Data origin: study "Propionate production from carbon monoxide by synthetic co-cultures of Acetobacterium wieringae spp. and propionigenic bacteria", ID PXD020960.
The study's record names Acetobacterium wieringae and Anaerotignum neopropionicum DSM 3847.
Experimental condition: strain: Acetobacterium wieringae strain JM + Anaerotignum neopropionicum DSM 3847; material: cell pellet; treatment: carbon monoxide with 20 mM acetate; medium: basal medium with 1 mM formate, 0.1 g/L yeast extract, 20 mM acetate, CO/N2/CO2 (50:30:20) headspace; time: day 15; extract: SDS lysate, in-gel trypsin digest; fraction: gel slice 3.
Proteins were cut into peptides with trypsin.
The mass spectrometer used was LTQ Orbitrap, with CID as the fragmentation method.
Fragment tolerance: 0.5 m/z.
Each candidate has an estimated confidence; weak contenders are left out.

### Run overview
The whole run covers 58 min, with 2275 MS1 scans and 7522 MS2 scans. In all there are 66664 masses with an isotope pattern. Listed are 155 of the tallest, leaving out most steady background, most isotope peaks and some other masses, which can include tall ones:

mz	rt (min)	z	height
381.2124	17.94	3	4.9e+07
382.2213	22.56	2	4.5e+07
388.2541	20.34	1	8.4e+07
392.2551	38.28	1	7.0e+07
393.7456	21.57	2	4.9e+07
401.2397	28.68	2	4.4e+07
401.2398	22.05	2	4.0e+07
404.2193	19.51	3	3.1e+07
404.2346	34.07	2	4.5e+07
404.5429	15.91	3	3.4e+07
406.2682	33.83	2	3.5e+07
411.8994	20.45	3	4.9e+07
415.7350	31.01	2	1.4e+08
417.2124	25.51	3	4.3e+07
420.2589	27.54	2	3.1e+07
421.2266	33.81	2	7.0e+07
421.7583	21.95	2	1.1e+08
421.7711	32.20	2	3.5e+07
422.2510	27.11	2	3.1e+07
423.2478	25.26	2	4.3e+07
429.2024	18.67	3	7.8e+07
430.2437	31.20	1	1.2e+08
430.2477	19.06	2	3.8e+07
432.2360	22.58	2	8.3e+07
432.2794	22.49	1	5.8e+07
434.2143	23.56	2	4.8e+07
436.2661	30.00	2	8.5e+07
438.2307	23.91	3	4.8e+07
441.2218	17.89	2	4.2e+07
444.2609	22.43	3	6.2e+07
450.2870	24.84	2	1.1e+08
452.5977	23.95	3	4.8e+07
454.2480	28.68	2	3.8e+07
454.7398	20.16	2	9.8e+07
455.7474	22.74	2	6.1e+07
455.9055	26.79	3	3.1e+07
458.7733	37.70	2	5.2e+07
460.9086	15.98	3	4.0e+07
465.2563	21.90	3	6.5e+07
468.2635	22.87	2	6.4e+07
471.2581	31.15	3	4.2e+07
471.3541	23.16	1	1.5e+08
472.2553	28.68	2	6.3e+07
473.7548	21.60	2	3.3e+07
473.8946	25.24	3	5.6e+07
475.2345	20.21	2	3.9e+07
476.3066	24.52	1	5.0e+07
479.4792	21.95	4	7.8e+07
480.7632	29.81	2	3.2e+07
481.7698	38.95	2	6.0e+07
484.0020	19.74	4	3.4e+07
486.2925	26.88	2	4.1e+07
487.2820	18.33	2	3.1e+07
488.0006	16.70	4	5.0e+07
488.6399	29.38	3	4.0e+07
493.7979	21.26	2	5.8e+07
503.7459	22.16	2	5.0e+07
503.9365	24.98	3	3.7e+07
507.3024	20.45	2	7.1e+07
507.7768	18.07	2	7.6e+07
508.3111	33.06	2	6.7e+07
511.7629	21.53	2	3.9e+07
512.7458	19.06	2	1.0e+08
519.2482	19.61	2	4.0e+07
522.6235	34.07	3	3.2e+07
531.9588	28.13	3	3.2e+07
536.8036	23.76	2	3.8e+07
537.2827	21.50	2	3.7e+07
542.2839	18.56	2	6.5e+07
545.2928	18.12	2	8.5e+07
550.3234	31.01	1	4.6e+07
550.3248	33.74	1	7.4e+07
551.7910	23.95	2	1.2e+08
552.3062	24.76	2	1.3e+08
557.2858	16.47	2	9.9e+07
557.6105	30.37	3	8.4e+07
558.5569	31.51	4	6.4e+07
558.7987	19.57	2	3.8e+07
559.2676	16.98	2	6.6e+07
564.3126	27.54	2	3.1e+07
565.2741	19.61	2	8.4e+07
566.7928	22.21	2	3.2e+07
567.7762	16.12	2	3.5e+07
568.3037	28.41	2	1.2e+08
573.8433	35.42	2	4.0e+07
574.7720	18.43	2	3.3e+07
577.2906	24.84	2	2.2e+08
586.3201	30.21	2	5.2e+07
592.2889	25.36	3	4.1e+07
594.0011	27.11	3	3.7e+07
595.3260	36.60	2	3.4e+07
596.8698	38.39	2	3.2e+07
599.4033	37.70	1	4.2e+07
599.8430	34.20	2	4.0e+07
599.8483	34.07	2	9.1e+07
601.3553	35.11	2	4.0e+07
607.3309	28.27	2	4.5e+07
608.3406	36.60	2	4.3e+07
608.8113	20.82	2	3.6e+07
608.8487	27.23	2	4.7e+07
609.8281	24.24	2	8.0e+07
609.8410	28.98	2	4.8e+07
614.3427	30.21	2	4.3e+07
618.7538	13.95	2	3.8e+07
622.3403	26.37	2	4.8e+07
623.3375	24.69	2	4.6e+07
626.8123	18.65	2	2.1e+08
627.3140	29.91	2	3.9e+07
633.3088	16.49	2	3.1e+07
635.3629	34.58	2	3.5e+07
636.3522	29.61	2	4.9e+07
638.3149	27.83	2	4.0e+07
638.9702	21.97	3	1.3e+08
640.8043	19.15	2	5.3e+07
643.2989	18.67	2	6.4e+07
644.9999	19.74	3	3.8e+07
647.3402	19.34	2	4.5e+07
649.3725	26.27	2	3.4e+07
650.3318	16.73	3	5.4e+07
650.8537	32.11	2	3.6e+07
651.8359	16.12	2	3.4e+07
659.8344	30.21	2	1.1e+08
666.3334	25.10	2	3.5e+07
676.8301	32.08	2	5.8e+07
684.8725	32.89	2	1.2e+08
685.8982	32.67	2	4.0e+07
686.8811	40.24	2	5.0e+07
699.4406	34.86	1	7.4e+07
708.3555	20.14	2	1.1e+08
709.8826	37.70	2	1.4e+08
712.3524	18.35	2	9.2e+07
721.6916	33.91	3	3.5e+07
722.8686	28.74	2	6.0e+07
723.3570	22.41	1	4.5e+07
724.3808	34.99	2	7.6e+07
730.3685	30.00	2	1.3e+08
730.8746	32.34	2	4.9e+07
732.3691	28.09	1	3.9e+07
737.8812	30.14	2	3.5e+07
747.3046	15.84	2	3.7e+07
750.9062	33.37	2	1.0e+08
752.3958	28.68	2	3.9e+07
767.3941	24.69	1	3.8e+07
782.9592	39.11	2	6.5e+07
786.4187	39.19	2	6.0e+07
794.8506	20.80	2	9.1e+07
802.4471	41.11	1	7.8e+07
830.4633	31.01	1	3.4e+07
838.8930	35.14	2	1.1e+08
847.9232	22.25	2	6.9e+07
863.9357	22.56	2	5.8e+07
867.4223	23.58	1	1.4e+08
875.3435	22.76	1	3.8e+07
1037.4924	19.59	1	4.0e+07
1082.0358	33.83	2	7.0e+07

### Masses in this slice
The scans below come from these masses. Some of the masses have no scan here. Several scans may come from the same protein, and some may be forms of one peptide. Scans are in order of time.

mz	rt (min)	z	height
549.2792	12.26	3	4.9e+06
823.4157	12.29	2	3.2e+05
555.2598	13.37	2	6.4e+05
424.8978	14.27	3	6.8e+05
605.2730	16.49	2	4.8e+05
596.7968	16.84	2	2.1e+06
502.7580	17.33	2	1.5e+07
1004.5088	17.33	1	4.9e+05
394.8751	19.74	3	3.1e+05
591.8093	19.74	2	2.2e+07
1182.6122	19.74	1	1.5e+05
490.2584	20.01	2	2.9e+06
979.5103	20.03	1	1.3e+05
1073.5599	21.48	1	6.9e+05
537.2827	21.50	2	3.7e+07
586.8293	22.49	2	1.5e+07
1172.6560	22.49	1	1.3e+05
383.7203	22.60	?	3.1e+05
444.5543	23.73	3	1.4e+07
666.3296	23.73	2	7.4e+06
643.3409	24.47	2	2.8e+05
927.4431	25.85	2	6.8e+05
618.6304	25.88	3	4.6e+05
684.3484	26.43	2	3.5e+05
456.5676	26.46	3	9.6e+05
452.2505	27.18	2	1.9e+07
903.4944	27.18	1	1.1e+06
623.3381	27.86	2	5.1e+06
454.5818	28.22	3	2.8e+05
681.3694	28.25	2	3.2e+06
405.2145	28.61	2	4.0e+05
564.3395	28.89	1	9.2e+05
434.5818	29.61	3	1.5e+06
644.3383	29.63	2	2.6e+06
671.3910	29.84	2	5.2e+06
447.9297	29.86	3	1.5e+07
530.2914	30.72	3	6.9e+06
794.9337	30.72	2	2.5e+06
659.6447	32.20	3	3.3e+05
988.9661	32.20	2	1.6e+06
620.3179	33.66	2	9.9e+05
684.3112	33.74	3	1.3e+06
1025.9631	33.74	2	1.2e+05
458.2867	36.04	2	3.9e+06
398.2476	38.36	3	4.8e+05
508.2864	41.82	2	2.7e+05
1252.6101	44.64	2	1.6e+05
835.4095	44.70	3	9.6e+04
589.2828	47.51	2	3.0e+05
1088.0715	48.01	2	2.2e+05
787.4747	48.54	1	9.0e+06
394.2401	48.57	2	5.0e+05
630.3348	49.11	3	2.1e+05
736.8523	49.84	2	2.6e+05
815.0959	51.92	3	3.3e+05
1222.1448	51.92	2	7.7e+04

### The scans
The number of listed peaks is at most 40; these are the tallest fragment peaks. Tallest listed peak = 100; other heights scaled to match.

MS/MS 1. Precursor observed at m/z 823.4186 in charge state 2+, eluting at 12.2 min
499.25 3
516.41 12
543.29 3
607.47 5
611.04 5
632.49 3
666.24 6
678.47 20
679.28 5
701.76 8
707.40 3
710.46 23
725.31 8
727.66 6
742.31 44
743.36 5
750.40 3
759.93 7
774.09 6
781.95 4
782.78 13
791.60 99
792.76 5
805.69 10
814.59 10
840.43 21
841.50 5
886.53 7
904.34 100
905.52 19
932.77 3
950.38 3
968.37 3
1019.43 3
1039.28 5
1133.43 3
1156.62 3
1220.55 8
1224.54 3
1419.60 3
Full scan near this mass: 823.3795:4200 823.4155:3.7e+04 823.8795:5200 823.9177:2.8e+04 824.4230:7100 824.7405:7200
Potential peptides:
* LIAQSNDPEAGKQM(+15.99)K (confidence 99%)
Ions assigned:
m/z 607.47: y5
m/z 678.47: y6 +A
m/z 904.34: y8 +PE
m/z 1019.43: y9 +D
m/z 1133.43: y10 +N
m/z 1220.55: y11 +S
m/z 611.04: y11^2
m/z 1419.60: y13 +AQ
m/z 710.46: y13^2
m/z 742.31: b7
m/z 968.37: b9 +PE
m/z 1039.28: b10 +A
m/z 1224.54: b12 +GK
m/z 886.53: y8-H2O
m/z 725.31: b7-NH3
m/z 950.38: b9-H2O
m/z 814.59: parent-H2O^2
m/z 679.28: y6+i
m/z 743.36: b7+i
m/z 905.52: y8+i

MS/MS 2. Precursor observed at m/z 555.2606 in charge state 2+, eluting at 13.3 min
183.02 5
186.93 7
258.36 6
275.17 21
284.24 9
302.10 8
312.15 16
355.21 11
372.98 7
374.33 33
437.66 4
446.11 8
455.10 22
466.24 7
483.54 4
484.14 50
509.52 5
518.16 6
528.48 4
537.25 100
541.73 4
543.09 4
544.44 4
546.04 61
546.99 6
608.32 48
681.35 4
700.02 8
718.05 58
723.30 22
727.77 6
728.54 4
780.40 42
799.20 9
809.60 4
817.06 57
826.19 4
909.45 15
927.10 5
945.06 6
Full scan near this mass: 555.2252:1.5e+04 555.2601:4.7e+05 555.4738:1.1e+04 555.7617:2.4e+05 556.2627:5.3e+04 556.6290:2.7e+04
Potential peptides:
* EAEGDAYVQK (confidence 99%)
Ions assigned:
m/z 275.17: y2 +QK
m/z 374.33: y3 +V
m/z 537.25: y4 +Y
m/z 608.32: y5 +A
m/z 723.30: y6 +D
m/z 780.40: y7 +G
m/z 909.45: y8 +E
m/z 455.10: y8^2
m/z 183.02: b2-H2O
m/z 312.15: b3-H2O
m/z 484.14: b5-H2O
m/z 302.10: a3
m/z 546.04: parent-H2O^2

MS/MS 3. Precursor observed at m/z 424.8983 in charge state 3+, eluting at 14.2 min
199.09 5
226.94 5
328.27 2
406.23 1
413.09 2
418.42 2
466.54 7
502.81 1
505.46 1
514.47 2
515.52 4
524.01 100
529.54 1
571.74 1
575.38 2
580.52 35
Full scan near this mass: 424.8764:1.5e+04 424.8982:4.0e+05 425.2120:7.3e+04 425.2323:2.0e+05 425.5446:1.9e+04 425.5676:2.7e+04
Potential peptides:
* LLDNNKAEVEK (confidence 90%)
Ions assigned:
m/z 466.54: y8^2
m/z 524.01: y9^2 +D
m/z 580.52: y10^2 +L
m/z 226.94: b2 +LL
m/z 199.09: a2

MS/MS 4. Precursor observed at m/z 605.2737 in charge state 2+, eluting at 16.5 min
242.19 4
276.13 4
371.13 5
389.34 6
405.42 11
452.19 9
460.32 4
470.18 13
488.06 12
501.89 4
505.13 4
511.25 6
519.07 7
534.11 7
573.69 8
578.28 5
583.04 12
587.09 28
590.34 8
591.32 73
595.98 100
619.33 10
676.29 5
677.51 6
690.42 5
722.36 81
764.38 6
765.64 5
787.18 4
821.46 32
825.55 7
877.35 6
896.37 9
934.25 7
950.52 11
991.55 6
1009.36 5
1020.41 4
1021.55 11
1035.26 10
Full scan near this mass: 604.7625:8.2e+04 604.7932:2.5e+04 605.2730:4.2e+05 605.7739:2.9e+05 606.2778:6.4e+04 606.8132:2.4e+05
Potential peptides:
* STAEVMGEETR (confidence 99%)
Ions assigned:
m/z 276.13: y2 +TR
m/z 405.42: y3 +E
m/z 534.11: y4 +E
m/z 591.32: y5 +G
m/z 722.36: y6 +M
m/z 821.46: y7 +V
m/z 950.52: y8 +E
m/z 1021.55: y9 +A
m/z 511.25: y9^2
m/z 389.34: b4
m/z 488.06: b5 +V
m/z 619.33: b6 +M
m/z 676.29: b7 +G
m/z 934.25: b9 +EE
m/z 1035.26: b10 +T
m/z 242.19: b3-H2O
m/z 371.13: b4-H2O
m/z 470.18: b5-H2O
m/z 460.32: a5
m/z 595.98: parent-H2O^2

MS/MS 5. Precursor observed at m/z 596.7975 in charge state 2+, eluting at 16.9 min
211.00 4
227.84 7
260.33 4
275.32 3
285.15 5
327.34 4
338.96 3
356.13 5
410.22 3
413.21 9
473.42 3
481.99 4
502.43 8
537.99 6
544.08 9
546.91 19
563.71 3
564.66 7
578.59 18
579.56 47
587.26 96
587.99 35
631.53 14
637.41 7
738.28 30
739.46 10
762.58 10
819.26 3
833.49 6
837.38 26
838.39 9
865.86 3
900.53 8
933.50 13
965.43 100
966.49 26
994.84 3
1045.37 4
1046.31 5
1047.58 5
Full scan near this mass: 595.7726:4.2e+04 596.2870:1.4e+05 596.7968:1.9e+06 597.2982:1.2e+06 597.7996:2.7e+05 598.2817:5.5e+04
Potential peptides:
* VQGAVTM(+15.99)DDLK (confidence 99%)
Ions assigned:
m/z 260.33: y2 +LK
m/z 637.41: y5 +M(+15.99)DD
m/z 738.28: y6 +T
m/z 837.38: y7 +V
m/z 965.43: y9 +GA
m/z 285.15: b3 +VQG
m/z 356.13: b4 +A
m/z 933.50: b9
m/z 1046.31: b10 +L
m/z 410.22: y7-H2O^2
m/z 211.00: b2-NH3
m/z 587.99: parent-H2O^2
m/z 739.46: y6+i
m/z 838.39: y7+i
m/z 966.49: y9+i

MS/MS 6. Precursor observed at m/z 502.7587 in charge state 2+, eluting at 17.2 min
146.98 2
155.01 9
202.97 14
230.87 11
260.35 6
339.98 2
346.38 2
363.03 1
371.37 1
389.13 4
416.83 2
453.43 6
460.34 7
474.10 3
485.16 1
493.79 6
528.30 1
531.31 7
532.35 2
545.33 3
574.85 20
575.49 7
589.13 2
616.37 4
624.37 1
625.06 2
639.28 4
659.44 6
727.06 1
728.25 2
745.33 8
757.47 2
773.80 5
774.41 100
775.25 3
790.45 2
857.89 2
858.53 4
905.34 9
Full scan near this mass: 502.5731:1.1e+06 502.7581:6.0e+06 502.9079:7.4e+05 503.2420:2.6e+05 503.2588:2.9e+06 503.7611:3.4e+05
Potential peptides:
* VMDQAAEIK (confidence 99%)
Ions assigned:
m/z 260.35: y2 +IK
m/z 389.13: y3 +E
m/z 460.34: y4 +A
m/z 531.31: y5 +A
m/z 659.44: y6 +Q
m/z 774.41: y7 +D
m/z 905.34: y8 +M
m/z 453.43: y8^2
m/z 346.38: b3 +VMD
m/z 474.10: b4 +Q
m/z 545.33: b5 +A
m/z 616.37: b6 +A
m/z 745.33: b7 +E
m/z 858.53: b8 +I
m/z 202.97: a2
m/z 230.87: y4^2 or b2
m/z 493.79: parent-H2O^2
m/z 532.35: y5+i
m/z 775.25: y7+i

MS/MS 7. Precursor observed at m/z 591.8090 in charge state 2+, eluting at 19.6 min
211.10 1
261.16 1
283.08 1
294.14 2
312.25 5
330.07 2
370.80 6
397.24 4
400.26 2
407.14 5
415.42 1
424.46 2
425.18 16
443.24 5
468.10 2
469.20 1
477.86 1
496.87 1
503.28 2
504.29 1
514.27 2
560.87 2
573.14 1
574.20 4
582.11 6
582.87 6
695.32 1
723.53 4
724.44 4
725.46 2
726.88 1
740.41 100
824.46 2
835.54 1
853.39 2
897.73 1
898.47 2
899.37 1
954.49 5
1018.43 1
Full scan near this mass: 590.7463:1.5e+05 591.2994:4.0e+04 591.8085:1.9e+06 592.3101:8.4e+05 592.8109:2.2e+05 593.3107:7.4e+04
Potential peptides:
* EVTIPENPQR (confidence 99%)
Ions assigned:
m/z 400.26: y3 +PQR
m/z 514.27: y4 +N
m/z 740.41: y6 +PE
m/z 370.80: y6^2
m/z 954.49: y8 +TI
m/z 443.24: b4
m/z 312.25: b3-H2O
m/z 425.18: b4-H2O
m/z 582.87: parent-H2O^2

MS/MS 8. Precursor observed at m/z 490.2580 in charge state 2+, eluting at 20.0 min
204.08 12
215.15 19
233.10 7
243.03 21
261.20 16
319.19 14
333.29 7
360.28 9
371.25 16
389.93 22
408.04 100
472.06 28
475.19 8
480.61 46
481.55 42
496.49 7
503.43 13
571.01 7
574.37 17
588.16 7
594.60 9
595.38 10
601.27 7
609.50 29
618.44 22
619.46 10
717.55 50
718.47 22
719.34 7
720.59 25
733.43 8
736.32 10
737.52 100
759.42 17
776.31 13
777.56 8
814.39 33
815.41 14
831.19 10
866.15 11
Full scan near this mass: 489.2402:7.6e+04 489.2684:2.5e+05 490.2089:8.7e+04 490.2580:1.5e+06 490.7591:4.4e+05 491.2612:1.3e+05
Potential peptides:
* LEQLYEGK (confidence 99%)
Ions assigned:
m/z 204.08: y2 +GK
m/z 333.29: y3 +E
m/z 609.50: y5 +LY
m/z 737.52: y6 +Q
m/z 866.15: y7 +E
m/z 243.03: b2 +LE
m/z 371.25: b3 +Q
m/z 776.31: b6 +LYE
m/z 759.42: b6-NH3
m/z 215.15: a2

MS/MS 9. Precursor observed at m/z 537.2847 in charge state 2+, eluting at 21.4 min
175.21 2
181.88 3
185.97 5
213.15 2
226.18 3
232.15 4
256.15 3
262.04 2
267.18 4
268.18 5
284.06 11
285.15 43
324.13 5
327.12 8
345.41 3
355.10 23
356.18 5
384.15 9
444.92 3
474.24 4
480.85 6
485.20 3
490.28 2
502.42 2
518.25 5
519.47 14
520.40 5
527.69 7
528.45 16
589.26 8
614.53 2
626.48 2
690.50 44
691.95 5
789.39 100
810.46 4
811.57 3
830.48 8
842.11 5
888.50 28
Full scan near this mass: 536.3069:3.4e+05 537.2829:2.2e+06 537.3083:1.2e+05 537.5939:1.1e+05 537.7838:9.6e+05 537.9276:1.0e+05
Potential peptides:
* NAVVTDELGR (confidence 99%)
Ions assigned:
m/z 175.21: y1 +R
m/z 232.15: y2 +G
m/z 474.24: y4 +EL
m/z 589.26: y5 +D
m/z 690.50: y6 +T
m/z 789.39: y7 +V
m/z 888.50: y8 +V
m/z 185.97: b2 +NA
m/z 285.15: b3 +V
m/z 384.15: b4 +V
m/z 485.20: b5 +T
m/z 327.12: y3-H2O
m/z 267.18: b3-H2O
m/z 268.18: b3-NH3
m/z 528.45: parent-H2O^2

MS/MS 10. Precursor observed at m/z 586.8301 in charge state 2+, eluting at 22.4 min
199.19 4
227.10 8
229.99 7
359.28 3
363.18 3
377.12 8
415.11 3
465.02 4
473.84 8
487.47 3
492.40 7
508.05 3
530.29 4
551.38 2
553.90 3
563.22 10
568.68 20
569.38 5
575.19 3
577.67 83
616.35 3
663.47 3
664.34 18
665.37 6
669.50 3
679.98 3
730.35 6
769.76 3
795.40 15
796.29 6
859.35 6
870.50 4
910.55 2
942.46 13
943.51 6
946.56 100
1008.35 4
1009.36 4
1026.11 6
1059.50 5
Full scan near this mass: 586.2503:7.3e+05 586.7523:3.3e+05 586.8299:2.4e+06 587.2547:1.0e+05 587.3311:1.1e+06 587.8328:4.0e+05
Potential peptides:
* ILSENEQLVK (confidence 99%)
Ions assigned:
m/z 359.28: y3 +LVK
m/z 616.35: y5 +EQ
m/z 730.35: y6 +N
m/z 859.35: y7 +E
m/z 946.56: y8 +S
m/z 473.84: y8^2
m/z 1059.50: y9 +L
m/z 530.29: y9^2
m/z 227.10: b2 +IL
m/z 199.19: a2
m/z 415.11: a4
m/z 577.67: parent-H2O^2

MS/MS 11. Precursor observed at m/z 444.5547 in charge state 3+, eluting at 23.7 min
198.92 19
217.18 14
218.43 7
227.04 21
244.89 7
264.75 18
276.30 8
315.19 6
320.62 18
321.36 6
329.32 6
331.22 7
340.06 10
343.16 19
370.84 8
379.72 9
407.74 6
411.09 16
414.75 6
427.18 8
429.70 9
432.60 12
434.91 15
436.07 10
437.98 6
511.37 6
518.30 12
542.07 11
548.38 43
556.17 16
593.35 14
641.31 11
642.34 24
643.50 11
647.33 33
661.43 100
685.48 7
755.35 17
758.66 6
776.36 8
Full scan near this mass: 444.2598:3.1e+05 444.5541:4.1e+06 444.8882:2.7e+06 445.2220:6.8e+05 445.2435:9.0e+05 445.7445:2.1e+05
Potential peptides:
* YHAALEEELEK (confidence 99%)
Ions assigned:
m/z 276.30: y2 +EK
m/z 518.30: y4 +EL
m/z 647.33: y5 +E
m/z 776.36: y6 +E
m/z 556.17: b5
m/z 685.48: b6 +E
m/z 343.16: b6^2
m/z 407.74: b7^2 +E
m/z 593.35: b10^2 +ELE
m/z 315.19: y5-H2O^2

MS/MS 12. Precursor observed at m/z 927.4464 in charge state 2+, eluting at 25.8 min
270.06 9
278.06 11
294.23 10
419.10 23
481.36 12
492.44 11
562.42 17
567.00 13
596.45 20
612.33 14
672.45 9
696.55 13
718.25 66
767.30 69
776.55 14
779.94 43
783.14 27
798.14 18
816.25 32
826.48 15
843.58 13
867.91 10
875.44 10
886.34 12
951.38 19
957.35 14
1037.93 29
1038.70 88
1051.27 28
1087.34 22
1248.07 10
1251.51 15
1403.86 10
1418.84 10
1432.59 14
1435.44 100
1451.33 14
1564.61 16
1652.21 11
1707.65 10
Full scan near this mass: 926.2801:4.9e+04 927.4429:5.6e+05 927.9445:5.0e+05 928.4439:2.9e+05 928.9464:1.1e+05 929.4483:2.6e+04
Potential peptides:
* TTSEPNSVSAIAEYQEK (confidence 99%)
Ions assigned:
m/z 767.30: y6
m/z 951.38: y8 +AI
m/z 1435.44: y13
m/z 718.25: y13^2
m/z 1564.61: y14 +E
m/z 826.48: y15^2 +S
m/z 419.10: b4
m/z 816.25: b8
m/z 1087.34: b11 +SAI
m/z 1707.65: b16
m/z 867.91: y16-H2O^2
m/z 886.34: b9-NH3
m/z 957.35: b10-NH3
m/z 1432.59: b14-H2O

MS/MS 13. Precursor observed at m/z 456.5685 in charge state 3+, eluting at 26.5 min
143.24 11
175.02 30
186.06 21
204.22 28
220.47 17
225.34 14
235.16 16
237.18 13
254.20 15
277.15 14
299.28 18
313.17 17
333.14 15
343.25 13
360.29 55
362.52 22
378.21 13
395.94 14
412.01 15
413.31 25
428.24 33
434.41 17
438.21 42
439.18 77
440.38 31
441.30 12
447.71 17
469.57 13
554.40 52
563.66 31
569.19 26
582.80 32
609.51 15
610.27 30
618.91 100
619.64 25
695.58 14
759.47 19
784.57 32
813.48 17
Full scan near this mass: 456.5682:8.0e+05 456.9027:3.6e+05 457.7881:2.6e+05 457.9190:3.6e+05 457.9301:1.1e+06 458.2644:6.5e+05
Compared with scan 8, the neutral mass is about 388.18 Da heavier. The peaks in common include that scan's y2, y3 and y5. Shifted by that mass: scan 8's b3 to 759.47 (b6 here).
Potential peptides:
* MEKLEQLYEGK (confidence 95%)
Ions assigned:
m/z 204.22: y2 +GK
m/z 333.14: y3 +E
m/z 609.51: y5 +LY
m/z 554.40: y9^2
m/z 618.91: y10^2 +E
m/z 759.47: b6
m/z 582.80: b9^2 +LYE
m/z 186.06: y2-H2O or b3-H2O^2

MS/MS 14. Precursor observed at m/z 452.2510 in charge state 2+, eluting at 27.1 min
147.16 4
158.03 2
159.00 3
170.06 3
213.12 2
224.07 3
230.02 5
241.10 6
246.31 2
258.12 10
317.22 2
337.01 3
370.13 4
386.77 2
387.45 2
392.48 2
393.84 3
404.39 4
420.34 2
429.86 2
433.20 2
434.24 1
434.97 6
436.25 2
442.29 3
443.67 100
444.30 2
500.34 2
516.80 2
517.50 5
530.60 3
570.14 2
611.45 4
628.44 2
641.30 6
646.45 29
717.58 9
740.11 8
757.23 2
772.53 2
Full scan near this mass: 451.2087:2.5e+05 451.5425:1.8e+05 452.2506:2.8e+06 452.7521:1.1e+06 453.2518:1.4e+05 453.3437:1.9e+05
Potential peptides:
* WAELSAVK (confidence 99%)
Ions assigned:
m/z 147.16: y1 +K
m/z 246.31: y2 +V
m/z 317.22: y3 +A
m/z 404.39: y4 +S
m/z 517.50: y5 +L
m/z 646.45: y6 +E
m/z 717.58: y7 +A
m/z 258.12: b2 +WA
m/z 443.67: parent-H2O^2

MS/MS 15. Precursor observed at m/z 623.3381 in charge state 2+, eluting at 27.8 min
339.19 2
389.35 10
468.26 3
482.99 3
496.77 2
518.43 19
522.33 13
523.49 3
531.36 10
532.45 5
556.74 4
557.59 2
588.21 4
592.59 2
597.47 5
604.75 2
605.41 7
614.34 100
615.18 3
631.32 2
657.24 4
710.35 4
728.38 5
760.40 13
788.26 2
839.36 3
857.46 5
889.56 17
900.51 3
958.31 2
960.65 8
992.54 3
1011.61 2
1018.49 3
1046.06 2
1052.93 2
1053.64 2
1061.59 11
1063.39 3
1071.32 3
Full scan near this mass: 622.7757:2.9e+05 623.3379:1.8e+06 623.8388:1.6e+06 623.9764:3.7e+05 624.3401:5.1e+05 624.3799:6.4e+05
Potential peptides:
* LATAEEIETIR (confidence 99%)
Ions assigned:
m/z 389.35: y3 +TIR
m/z 518.43: y4 +E
m/z 631.32: y5 +I
m/z 760.40: y6 +E
m/z 889.56: y7 +E
m/z 960.65: y8 +A
m/z 1061.59: y9 +T
m/z 531.36: y9^2
m/z 728.38: b7
m/z 857.46: b8 +E
m/z 958.31: b9 +T
m/z 522.33: y9-H2O^2
m/z 339.19: b4-H2O
m/z 468.26: b5-H2O
m/z 710.35: b7-H2O
m/z 839.36: b8-H2O
m/z 1053.64: b10-H2O
m/z 614.34: parent-H2O^2

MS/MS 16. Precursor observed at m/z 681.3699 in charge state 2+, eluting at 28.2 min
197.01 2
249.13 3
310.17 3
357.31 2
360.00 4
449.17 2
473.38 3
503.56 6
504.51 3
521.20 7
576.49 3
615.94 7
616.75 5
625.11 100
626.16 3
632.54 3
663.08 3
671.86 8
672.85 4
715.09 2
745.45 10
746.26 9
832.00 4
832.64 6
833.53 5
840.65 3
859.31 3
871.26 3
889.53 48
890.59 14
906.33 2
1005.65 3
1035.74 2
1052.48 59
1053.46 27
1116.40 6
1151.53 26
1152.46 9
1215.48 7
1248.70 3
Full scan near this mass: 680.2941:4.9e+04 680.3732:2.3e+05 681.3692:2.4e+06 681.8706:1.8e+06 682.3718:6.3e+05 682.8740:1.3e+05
Potential peptides:
* IPVYGSEIEQVK (confidence 99%)
Ions assigned:
m/z 745.45: y6
m/z 889.53: y8 +GS
m/z 1052.48: y9 +Y
m/z 1151.53: y10 +V
m/z 576.49: y10^2
m/z 1248.70: y11 +P
m/z 625.11: y11^2
m/z 310.17: b3 +IPV
m/z 473.38: b4 +Y
m/z 859.31: b8
m/z 1116.40: b10 +EQ
m/z 1215.48: b11 +V
m/z 357.31: y3-NH3
m/z 871.26: y8-H2O
m/z 890.59: y8+i
m/z 1053.46: y9+i
m/z 1152.46: y10+i

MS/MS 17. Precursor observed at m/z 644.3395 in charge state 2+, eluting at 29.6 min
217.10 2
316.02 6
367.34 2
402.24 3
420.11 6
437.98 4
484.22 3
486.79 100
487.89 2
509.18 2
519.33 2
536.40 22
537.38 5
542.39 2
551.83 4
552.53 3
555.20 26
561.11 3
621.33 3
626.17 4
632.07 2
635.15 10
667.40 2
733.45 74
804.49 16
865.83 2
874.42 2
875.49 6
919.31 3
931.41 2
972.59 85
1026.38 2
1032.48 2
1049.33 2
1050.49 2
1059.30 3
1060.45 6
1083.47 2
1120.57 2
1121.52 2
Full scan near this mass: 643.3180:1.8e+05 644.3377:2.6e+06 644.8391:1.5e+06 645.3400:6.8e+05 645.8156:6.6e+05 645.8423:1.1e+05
Potential peptides:
* TDVPAAPSFINR (confidence 99%)
Ions assigned:
m/z 402.24: y3 +INR
m/z 733.45: y6 +PSF
m/z 804.49: y7 +A
m/z 875.49: y8 +A
m/z 972.59: y9 +P
m/z 486.79: y9^2
m/z 536.40: y10^2 +V
m/z 217.10: b2 +TD
m/z 316.02: b3 +V
m/z 484.22: b5 +PA
m/z 555.20: b6 +A
m/z 635.15: parent-H2O^2

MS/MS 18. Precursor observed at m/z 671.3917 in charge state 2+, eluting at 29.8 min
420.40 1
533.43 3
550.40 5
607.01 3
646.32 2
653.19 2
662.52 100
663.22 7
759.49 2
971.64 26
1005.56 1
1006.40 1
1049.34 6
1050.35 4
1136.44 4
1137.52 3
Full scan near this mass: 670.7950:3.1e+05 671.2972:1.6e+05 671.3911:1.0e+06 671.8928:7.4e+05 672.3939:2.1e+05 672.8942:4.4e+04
Potential peptides:
* ELKPDLIIASSR (confidence 99%)
Ions assigned:
m/z 420.40: y4
m/z 533.43: y5 +I
m/z 646.32: y6 +I
m/z 759.49: y7 +L
m/z 971.64: y9 +PD
m/z 550.40: y10^2 +K
m/z 607.01: y11^2 +L
m/z 662.52: parent-H2O^2

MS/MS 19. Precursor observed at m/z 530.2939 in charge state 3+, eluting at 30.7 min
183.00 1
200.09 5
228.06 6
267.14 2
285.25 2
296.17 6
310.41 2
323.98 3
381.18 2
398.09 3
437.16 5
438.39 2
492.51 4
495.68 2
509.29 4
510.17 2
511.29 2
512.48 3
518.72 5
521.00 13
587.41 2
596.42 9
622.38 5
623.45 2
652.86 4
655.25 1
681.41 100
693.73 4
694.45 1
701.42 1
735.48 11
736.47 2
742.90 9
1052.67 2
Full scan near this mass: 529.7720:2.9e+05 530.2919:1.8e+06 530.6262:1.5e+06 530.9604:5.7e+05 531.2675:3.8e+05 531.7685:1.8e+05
Potential peptides:
* NLGLEPIGKVEEYK (confidence 90%)
Ions assigned:
m/z 596.42: y10^2
m/z 652.86: y11^2 +L
m/z 681.41: y12^2 +G
m/z 492.51: y13^3 +L
m/z 228.06: b2 +NL
m/z 511.29: b10^2
m/z 509.29: b5-H2O
m/z 200.09: a2
m/z 510.17: b5-H2O+i

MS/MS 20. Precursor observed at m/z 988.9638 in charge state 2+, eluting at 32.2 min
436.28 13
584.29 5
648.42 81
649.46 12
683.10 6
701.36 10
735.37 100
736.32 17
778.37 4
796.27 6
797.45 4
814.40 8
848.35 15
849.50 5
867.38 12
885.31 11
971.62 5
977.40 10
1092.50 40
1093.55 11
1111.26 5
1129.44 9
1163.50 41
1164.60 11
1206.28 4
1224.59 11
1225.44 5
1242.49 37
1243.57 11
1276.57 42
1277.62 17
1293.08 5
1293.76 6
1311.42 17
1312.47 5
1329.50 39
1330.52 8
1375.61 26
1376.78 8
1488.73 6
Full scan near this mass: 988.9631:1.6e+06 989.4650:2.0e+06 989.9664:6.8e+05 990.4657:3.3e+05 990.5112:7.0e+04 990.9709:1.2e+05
Potential peptides:
* TSDGQIVLADEISPDTC(+57.02)R (confidence 99%)
Ions assigned:
m/z 436.28: y3 +TC(+57.02)R
m/z 648.42: y5 +PD
m/z 735.37: y6 +S
m/z 848.35: y7 +I
m/z 977.40: y8 +E
m/z 1092.50: y9 +D
m/z 1163.50: y10 +A
m/z 1276.57: y11 +L
m/z 1375.61: y12 +V
m/z 1488.73: y13 +I
m/z 701.36: b7
m/z 814.40: b8 +L
m/z 885.31: b9 +A
m/z 1129.44: b11 +DE
m/z 1242.49: b12 +I
m/z 1329.50: b13 +S
m/z 584.29: b6-H2O
m/z 796.27: b8-H2O
m/z 867.38: b9-H2O
m/z 1224.59: b12-H2O
m/z 1311.42: b13-H2O
m/z 649.46: y5+i
m/z 736.32: y6+i
m/z 849.50: y7+i
m/z 1093.55: y9+i
m/z 1164.60: y10+i
m/z 1243.57: b12+i
m/z 1277.62: y11+i
m/z 1330.52: b13+i
m/z 1376.78: y12+i

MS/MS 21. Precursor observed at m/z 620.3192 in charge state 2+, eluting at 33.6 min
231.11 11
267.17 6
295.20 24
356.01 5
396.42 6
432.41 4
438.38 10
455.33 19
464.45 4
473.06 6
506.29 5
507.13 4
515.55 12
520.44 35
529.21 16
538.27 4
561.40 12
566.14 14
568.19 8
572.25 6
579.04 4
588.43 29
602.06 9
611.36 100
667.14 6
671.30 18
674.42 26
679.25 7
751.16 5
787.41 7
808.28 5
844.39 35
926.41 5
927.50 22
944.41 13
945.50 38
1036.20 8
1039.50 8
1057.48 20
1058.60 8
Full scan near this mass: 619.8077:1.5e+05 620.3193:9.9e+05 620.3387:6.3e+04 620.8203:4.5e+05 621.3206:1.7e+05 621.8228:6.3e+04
Potential peptides:
* M(+15.99)FTGIIEEVGK (confidence 99%)
Ions assigned:
m/z 432.41: y4
m/z 561.40: y5 +E
m/z 674.42: y6 +I
m/z 787.41: y7 +I
m/z 844.39: y8 +G
m/z 945.50: y9 +T
m/z 295.20: b2 +M(+15.99)F
m/z 566.14: b5 +TGI
m/z 679.25: b6 +I
m/z 808.28: b7 +E
m/z 927.50: y9-H2O
m/z 267.17: a2
m/z 611.36: parent-H2O^2

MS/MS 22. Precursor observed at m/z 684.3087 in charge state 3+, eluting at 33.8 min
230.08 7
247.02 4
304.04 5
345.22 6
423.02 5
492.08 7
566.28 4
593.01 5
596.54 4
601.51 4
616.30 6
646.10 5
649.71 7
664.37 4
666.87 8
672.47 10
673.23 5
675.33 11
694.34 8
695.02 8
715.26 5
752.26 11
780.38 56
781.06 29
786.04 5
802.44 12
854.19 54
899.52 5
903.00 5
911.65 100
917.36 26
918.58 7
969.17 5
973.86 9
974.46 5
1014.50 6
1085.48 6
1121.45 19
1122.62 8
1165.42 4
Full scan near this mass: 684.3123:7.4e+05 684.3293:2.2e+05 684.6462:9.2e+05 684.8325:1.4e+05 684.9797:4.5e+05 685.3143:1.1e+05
Potential peptides:
* NDDFGDPVINDYHAIAM(+15.99)K (confidence 99%)
Ions assigned:
m/z 596.54: y10^2
m/z 694.34: y12^2 +PV
m/z 780.38: y14^2 +GD
m/z 854.19: y15^2 +F
m/z 911.65: y16^2 +D
m/z 969.17: y17^2 +D
m/z 230.08: b2 +ND
m/z 345.22: b3 +D
m/z 492.08: b4 +F
m/z 664.37: b6 +GD
m/z 593.01: b11-H2O^2
m/z 752.26: y13^2 or b13^2

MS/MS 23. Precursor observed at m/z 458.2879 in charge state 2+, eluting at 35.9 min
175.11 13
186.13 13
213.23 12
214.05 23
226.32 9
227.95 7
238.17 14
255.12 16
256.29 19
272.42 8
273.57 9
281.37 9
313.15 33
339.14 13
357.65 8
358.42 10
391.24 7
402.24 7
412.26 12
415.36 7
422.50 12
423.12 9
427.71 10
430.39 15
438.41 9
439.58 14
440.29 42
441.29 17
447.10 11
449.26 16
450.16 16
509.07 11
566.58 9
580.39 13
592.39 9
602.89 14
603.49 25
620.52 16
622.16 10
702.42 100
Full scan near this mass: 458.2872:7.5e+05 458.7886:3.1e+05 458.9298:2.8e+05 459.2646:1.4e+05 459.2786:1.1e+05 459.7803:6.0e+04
Potential peptides:
* NVVVLPFK (confidence 98%)
Ions assigned:
m/z 391.24: y3 +PFK
m/z 603.49: y5 +VL
m/z 702.42: y6 +V
m/z 214.05: b2 +NV
m/z 313.15: b3 +V
m/z 412.26: b4 +V
m/z 186.13: a2
m/z 449.26: parent-H2O^2

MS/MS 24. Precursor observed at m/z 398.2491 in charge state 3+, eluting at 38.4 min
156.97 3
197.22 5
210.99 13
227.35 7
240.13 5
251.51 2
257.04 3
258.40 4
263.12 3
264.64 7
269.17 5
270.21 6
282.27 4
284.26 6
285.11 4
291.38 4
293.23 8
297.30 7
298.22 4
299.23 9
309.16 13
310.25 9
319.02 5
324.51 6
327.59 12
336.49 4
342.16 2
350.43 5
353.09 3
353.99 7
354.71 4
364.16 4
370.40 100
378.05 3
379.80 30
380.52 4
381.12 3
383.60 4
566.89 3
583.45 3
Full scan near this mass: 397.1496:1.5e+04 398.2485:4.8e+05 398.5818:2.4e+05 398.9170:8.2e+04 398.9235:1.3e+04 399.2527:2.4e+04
Potential peptides: none found

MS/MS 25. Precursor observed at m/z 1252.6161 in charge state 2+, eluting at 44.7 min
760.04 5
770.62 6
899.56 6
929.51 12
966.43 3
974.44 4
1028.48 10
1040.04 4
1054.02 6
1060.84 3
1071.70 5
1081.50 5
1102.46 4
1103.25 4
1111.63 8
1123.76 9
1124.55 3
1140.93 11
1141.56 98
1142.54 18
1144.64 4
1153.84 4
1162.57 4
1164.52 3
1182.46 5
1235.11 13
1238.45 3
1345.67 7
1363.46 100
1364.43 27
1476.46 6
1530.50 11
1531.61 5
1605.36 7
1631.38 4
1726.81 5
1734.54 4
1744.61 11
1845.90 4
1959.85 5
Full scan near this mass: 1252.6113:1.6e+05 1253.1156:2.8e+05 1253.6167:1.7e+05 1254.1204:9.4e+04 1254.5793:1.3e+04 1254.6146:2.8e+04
Potential peptides:
* VLKGEATAEEIPYETITNFDTY (confidence 99%)
Ions assigned:
m/z 760.04: y6
m/z 974.44: y8 +TI
m/z 1103.25: y9 +E
m/z 1363.46: y11 +PY
m/z 1476.46: y12 +I
m/z 1734.54: y14 +EE
m/z 899.56: b9
m/z 1028.48: b10 +E
m/z 1141.56: b11 +I
m/z 1238.45: b12 +P
m/z 1530.50: b14 +YE
m/z 1744.61: b16 +TI
m/z 1845.90: b17 +T
m/z 1111.63: b20^2 +NFD
m/z 1726.81: b16-H2O
m/z 1142.54: b11+i
m/z 1364.43: y11+i
m/z 1531.61: b14+i

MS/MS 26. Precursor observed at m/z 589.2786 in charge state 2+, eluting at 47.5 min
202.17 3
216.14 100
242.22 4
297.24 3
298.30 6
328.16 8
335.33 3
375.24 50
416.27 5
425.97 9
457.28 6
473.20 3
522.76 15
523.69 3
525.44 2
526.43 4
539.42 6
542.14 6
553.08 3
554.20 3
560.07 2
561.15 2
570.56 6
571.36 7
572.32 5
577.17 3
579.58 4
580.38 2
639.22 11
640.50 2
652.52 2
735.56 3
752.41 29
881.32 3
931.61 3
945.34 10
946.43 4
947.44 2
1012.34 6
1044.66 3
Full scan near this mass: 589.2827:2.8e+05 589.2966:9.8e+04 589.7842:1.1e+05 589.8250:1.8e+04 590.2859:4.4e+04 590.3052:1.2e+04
Potential peptides: none found

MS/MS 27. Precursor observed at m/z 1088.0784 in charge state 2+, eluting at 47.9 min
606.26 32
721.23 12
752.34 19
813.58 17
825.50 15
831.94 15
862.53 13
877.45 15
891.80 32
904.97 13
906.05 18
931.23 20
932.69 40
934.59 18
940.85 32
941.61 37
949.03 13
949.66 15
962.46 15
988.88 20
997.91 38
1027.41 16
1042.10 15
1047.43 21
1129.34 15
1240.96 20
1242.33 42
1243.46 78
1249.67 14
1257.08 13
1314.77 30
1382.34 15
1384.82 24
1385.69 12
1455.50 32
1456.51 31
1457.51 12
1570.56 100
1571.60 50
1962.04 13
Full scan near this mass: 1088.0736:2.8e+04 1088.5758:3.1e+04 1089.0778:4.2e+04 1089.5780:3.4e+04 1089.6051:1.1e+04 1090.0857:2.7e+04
Potential peptides:
* KSPLVAFDAEAIAAANPDVIY (confidence 85%)
Ions assigned:
m/z 606.26: y5
m/z 862.53: y8 +AAN
m/z 1129.34: b11
m/z 1242.33: b12 +I
m/z 1384.82: b14 +AA
m/z 1455.50: b15 +A
m/z 891.80: b18^2 +NPD
m/z 940.85: b19^2 +V
m/z 997.91: b20^2 +I
m/z 1385.69: b14+i
m/z 1456.51: b15+i

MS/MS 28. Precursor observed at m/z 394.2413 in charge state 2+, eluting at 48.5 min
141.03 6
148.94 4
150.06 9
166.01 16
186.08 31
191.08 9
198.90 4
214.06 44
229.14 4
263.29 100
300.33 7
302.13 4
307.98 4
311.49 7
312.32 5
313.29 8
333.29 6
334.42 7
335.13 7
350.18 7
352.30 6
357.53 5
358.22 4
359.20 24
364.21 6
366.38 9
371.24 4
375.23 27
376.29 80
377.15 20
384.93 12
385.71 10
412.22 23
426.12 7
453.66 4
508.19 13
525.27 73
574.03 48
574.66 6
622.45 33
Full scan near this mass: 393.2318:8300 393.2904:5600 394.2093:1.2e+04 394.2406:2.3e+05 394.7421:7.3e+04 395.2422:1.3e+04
Relative to scan 23, the neutral mass is about 128.09 Da lighter. Shared peaks include scan 23's b2, b3 and b4. Shifted by that mass: scan 23's y3 to 263.29 (y2 here), y6 to 574.03 (y5 here).
Potential peptides:
* NVVVLPF (confidence 98%)
Ions assigned:
m/z 166.01: y1 +F
m/z 263.29: y2 +P
m/z 376.29: y3 +L
m/z 574.03: y5 +VV
m/z 214.06: b2 +NV
m/z 313.29: b3 +V
m/z 412.22: b4 +V
m/z 525.27: b5 +L
m/z 622.45: b6 +P
m/z 358.22: y3-H2O
m/z 359.20: y3-NH3
m/z 508.19: b5-NH3
m/z 186.08: a2
m/z 377.15: y3+i

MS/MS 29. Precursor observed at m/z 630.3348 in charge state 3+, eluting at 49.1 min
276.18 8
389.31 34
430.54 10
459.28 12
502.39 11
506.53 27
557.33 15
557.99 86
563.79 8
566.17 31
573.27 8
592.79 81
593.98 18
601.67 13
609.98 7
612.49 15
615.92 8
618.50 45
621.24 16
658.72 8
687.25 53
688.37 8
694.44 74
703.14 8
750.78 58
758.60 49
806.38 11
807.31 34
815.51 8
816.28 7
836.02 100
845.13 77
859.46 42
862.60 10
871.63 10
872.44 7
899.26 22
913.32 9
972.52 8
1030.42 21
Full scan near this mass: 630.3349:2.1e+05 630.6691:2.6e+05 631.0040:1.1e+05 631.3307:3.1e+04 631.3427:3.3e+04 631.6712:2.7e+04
Potential peptides:
* VTPEEM(+15.99)LTLTANALLEK (confidence 99%)
Ions assigned:
m/z 276.18: y2 +EK
m/z 389.31: y3 +L
m/z 502.39: y4 +L
m/z 573.27: y5 +A
m/z 687.25: y6 +N
m/z 758.60: y7 +A
m/z 859.46: y8 +T
m/z 430.54: y8^2
m/z 972.52: y9 +L
m/z 845.13: y15^2
m/z 703.14: b6
m/z 459.28: b8^2 +LT
m/z 1030.42: b9 +L
m/z 566.17: b10^2 +T
m/z 601.67: b11^2 +A
m/z 694.44: b13^2 +NA
m/z 750.78: b14^2 +L
m/z 807.31: b15^2 +L
m/z 557.33: b10-H2O^2
m/z 592.79: b11-H2O^2
m/z 658.72: b12^2 or y12-H2O^2
m/z 688.37: y6+i

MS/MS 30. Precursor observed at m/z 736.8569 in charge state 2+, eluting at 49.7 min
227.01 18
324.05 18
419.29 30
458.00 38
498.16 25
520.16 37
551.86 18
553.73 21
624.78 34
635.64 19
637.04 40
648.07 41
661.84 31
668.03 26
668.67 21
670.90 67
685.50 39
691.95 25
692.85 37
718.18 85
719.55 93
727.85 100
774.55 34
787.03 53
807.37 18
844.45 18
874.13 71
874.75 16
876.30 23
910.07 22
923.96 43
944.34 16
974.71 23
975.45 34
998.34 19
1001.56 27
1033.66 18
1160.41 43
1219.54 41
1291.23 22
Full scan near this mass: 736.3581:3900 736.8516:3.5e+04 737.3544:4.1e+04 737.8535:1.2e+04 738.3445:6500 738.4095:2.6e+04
Potential peptides:
* ILC(+57.02)LVSSAMNAMY (confidence 99%)
Ions assigned:
m/z 498.16: y4
m/z 787.03: y7 +SAM
m/z 874.13: y8 +S
m/z 227.01: b2 +IL
m/z 844.45: b8
m/z 975.45: b9 +M
m/z 1160.41: b11 +NA
m/z 727.85: parent-H2O^2

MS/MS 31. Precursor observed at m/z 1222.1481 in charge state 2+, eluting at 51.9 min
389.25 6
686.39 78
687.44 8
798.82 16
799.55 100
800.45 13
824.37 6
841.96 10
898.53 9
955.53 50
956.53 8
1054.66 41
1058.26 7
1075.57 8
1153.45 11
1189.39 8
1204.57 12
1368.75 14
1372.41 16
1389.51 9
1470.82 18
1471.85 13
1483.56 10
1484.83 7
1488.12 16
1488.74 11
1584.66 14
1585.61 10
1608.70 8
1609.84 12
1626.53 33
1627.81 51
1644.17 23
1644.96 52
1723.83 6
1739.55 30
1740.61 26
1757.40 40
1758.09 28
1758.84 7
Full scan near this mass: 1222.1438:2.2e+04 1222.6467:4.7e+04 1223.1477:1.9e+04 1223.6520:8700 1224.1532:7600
Potential peptides:
* GVDC(+57.02)ISNLTDNTVVGVLPSILEK (confidence 99%)
Ions assigned:
m/z 389.25: y3 +LEK
m/z 686.39: y6 +PSI
m/z 799.55: y7 +L
m/z 898.53: y8 +V
m/z 955.53: y9 +G
m/z 1054.66: y10 +V
m/z 1153.45: y11 +V
m/z 1368.75: y13 +NT
m/z 1483.56: y14 +D
m/z 1584.66: y15 +T
m/z 1075.57: b10
m/z 1189.39: b11 +N
m/z 1389.51: b13 +TV
m/z 1488.74: b14 +V
m/z 1644.96: b16 +GV
m/z 1758.09: b17 +L
m/z 1058.26: b10-NH3
m/z 1372.41: b13-NH3
m/z 1470.82: b14-H2O
m/z 1627.81: b16-NH3
m/z 687.44: y6+i
m/z 800.45: y7+i
m/z 956.53: y9+i
m/z 1471.85: b14-H2O+i
m/z 1585.61: y15+i

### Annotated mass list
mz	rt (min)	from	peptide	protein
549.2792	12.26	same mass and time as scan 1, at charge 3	LIAQSNDPEAGKQM(+15.99)K	ABC transporter substrate-binding protein (A0A5D0WLT4)
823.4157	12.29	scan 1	LIAQSNDPEAGKQM(+15.99)K	ABC transporter substrate-binding protein (A0A5D0WLT4)
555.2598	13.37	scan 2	EAEGDAYVQK	ABC transporter substrate-binding protein (A0A5D0WLT4)
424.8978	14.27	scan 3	LLDNNKAEVEK	PspA/IM30 family protein (A0ABY6HD20)
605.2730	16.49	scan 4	STAEVMGEETR	PspA/IM30 family protein (A0ABY6HD20)
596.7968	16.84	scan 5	VQGAVTM(+15.99)DDLK	ribE
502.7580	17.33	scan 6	VMDQAAEIK	ABC transporter substrate-binding protein (A0A5D0WLT4)
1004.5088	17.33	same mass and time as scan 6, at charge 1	VMDQAAEIK	ABC transporter substrate-binding protein (A0A5D0WLT4)
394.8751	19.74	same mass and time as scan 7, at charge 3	EVTIPENPQR	ABC transporter substrate-binding protein (A0A5D0WLT4)
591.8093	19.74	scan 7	EVTIPENPQR	ABC transporter substrate-binding protein (A0A5D0WLT4)
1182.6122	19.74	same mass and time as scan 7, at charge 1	EVTIPENPQR	ABC transporter substrate-binding protein (A0A5D0WLT4)
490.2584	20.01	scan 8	LEQLYEGK	purC
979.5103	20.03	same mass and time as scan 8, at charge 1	LEQLYEGK	purC
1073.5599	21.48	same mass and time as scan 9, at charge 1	NAVVTDELGR	ABC transporter substrate-binding protein (A0A5D0WLT4)
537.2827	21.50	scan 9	NAVVTDELGR	ABC transporter substrate-binding protein (A0A5D0WLT4)
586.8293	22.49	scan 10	ILSENEQLVK	purC
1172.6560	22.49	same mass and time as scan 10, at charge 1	ILSENEQLVK	purC
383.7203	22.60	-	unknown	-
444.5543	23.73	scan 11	YHAALEEELEK	ABC transporter substrate-binding protein (A0A5D0WLT4)
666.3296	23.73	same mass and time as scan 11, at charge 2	YHAALEEELEK	ABC transporter substrate-binding protein (A0A5D0WLT4)
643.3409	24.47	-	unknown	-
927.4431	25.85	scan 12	TTSEPNSVSAIAEYQEK	ABC transporter substrate binding protein (A0A136WF45)
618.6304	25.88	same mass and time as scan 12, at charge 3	TTSEPNSVSAIAEYQEK	ABC transporter substrate binding protein (A0A136WF45)
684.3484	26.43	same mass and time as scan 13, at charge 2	MEKLEQLYEGK	purC
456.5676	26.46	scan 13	MEKLEQLYEGK	purC
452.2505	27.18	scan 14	WAELSAVK	ABC transporter substrate-binding protein (A0A5D0WLT4)
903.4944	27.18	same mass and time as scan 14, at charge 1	WAELSAVK	ABC transporter substrate-binding protein (A0A5D0WLT4)
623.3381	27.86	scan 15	LATAEEIETIR	purC
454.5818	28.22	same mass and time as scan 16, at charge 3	IPVYGSEIEQVK	ABC transporter substrate binding protein (A0A136WF45)
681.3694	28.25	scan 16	IPVYGSEIEQVK	ABC transporter substrate binding protein (A0A136WF45)
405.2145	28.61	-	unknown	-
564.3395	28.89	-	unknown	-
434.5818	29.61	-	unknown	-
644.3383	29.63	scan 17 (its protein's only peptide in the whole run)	TDVPAAPSFINR	Uncharacterized protein (A0A5D0WU99) (rests on one peptide)
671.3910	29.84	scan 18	ELKPDLIIASSR	ABC transporter substrate-binding protein (A0A5D0WLT4)
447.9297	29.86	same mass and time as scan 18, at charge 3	ELKPDLIIASSR	ABC transporter substrate-binding protein (A0A5D0WLT4)
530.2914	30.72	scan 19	NLGLEPIGKVEEYK	ABC transporter substrate-binding protein (A0A5D0WLT4)
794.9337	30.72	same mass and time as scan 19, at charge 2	NLGLEPIGKVEEYK	ABC transporter substrate-binding protein (A0A5D0WLT4)
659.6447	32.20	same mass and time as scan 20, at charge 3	TSDGQIVLADEISPDTC(+57.02)R	purC
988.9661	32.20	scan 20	TSDGQIVLADEISPDTC(+57.02)R	purC
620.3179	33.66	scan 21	M(+15.99)FTGIIEEVGK	ribE
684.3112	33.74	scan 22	NDDFGDPVINDYHAIAM(+15.99)K	purC
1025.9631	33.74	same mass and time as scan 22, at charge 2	NDDFGDPVINDYHAIAM(+15.99)K	purC
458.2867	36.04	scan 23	NVVVLPFK	ABC transporter substrate-binding protein (A0A5D0WLT4)
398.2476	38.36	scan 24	unknown	-
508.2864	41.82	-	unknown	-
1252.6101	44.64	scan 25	VLKGEATAEEIPYETITNFDTY	ABC transporter substrate binding protein (A0A136WF45)
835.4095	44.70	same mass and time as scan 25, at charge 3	VLKGEATAEEIPYETITNFDTY	ABC transporter substrate binding protein (A0A136WF45)
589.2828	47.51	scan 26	unknown	-
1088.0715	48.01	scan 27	KSPLVAFDAEAIAAANPDVIY	ABC transporter substrate-binding protein (A0A5D0WLT4)
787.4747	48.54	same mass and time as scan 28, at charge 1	NVVVLPF	ABC transporter substrate-binding protein (A0A5D0WLT4)
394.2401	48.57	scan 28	NVVVLPF	ABC transporter substrate-binding protein (A0A5D0WLT4)
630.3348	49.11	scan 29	VTPEEM(+15.99)LTLTANALLEK	ABC transporter substrate-binding protein (A0A5D0WLT4)
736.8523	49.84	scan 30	ILC(+57.02)LVSSAMNAMY	ABC transporter substrate-binding protein (A0A5D0WLT4)
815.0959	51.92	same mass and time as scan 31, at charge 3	GVDC(+57.02)ISNLTDNTVVGVLPSILEK	ABC transporter substrate binding protein (A0A136WF45)
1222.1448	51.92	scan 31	GVDC(+57.02)ISNLTDNTVVGVLPSILEK	ABC transporter substrate binding protein (A0A136WF45)

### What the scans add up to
- Scans 1, 2, 6, 7, 9, 11, 14, 18, 19, 23, 27, 28, 29 and 30: 14 peptides of ABC transporter substrate-binding protein (FXB42_10660, A0A5D0WLT4, Acetobacterium wieringae). These scans cover residues 78-124, 148-170, 202-220, 271-306, 315-322, 325-332 and 338-354 of its 356 residues.
- Scans 3 and 4: 2 peptides of PspA/IM30 family protein (LNN31_11810, A0ABY6HD20, Acetobacterium wieringae). These scans cover residues 46-56 and 60-70 of its 225 residues.
- Scans 5 and 21: 2 peptides of Riboflavin synthase (ribE, A0A1F2PKB3, Acetobacterium wieringae). These scans cover residues 1-11 and 26-36 of its 220 residues.
- Scans 8, 10, 13, 15, 20 and 22: 6 peptides of Phosphoribosylaminoimidazole-succinocarboxamide synthase (purC, A0A5D0WKH8, Acetobacterium wieringae). These scans cover residues 1-11, 73-82, 124-152 and 183-200 of its 235 residues.
- Scans 12, 16, 25 and 31: 4 peptides of ABC transporter substrate binding protein (CLNEO_11390, A0A136WF45, Anaerotignum neopropionicum). These scans cover residues 175-191, 221-243, 249-260 and 285-306 of its 332 residues.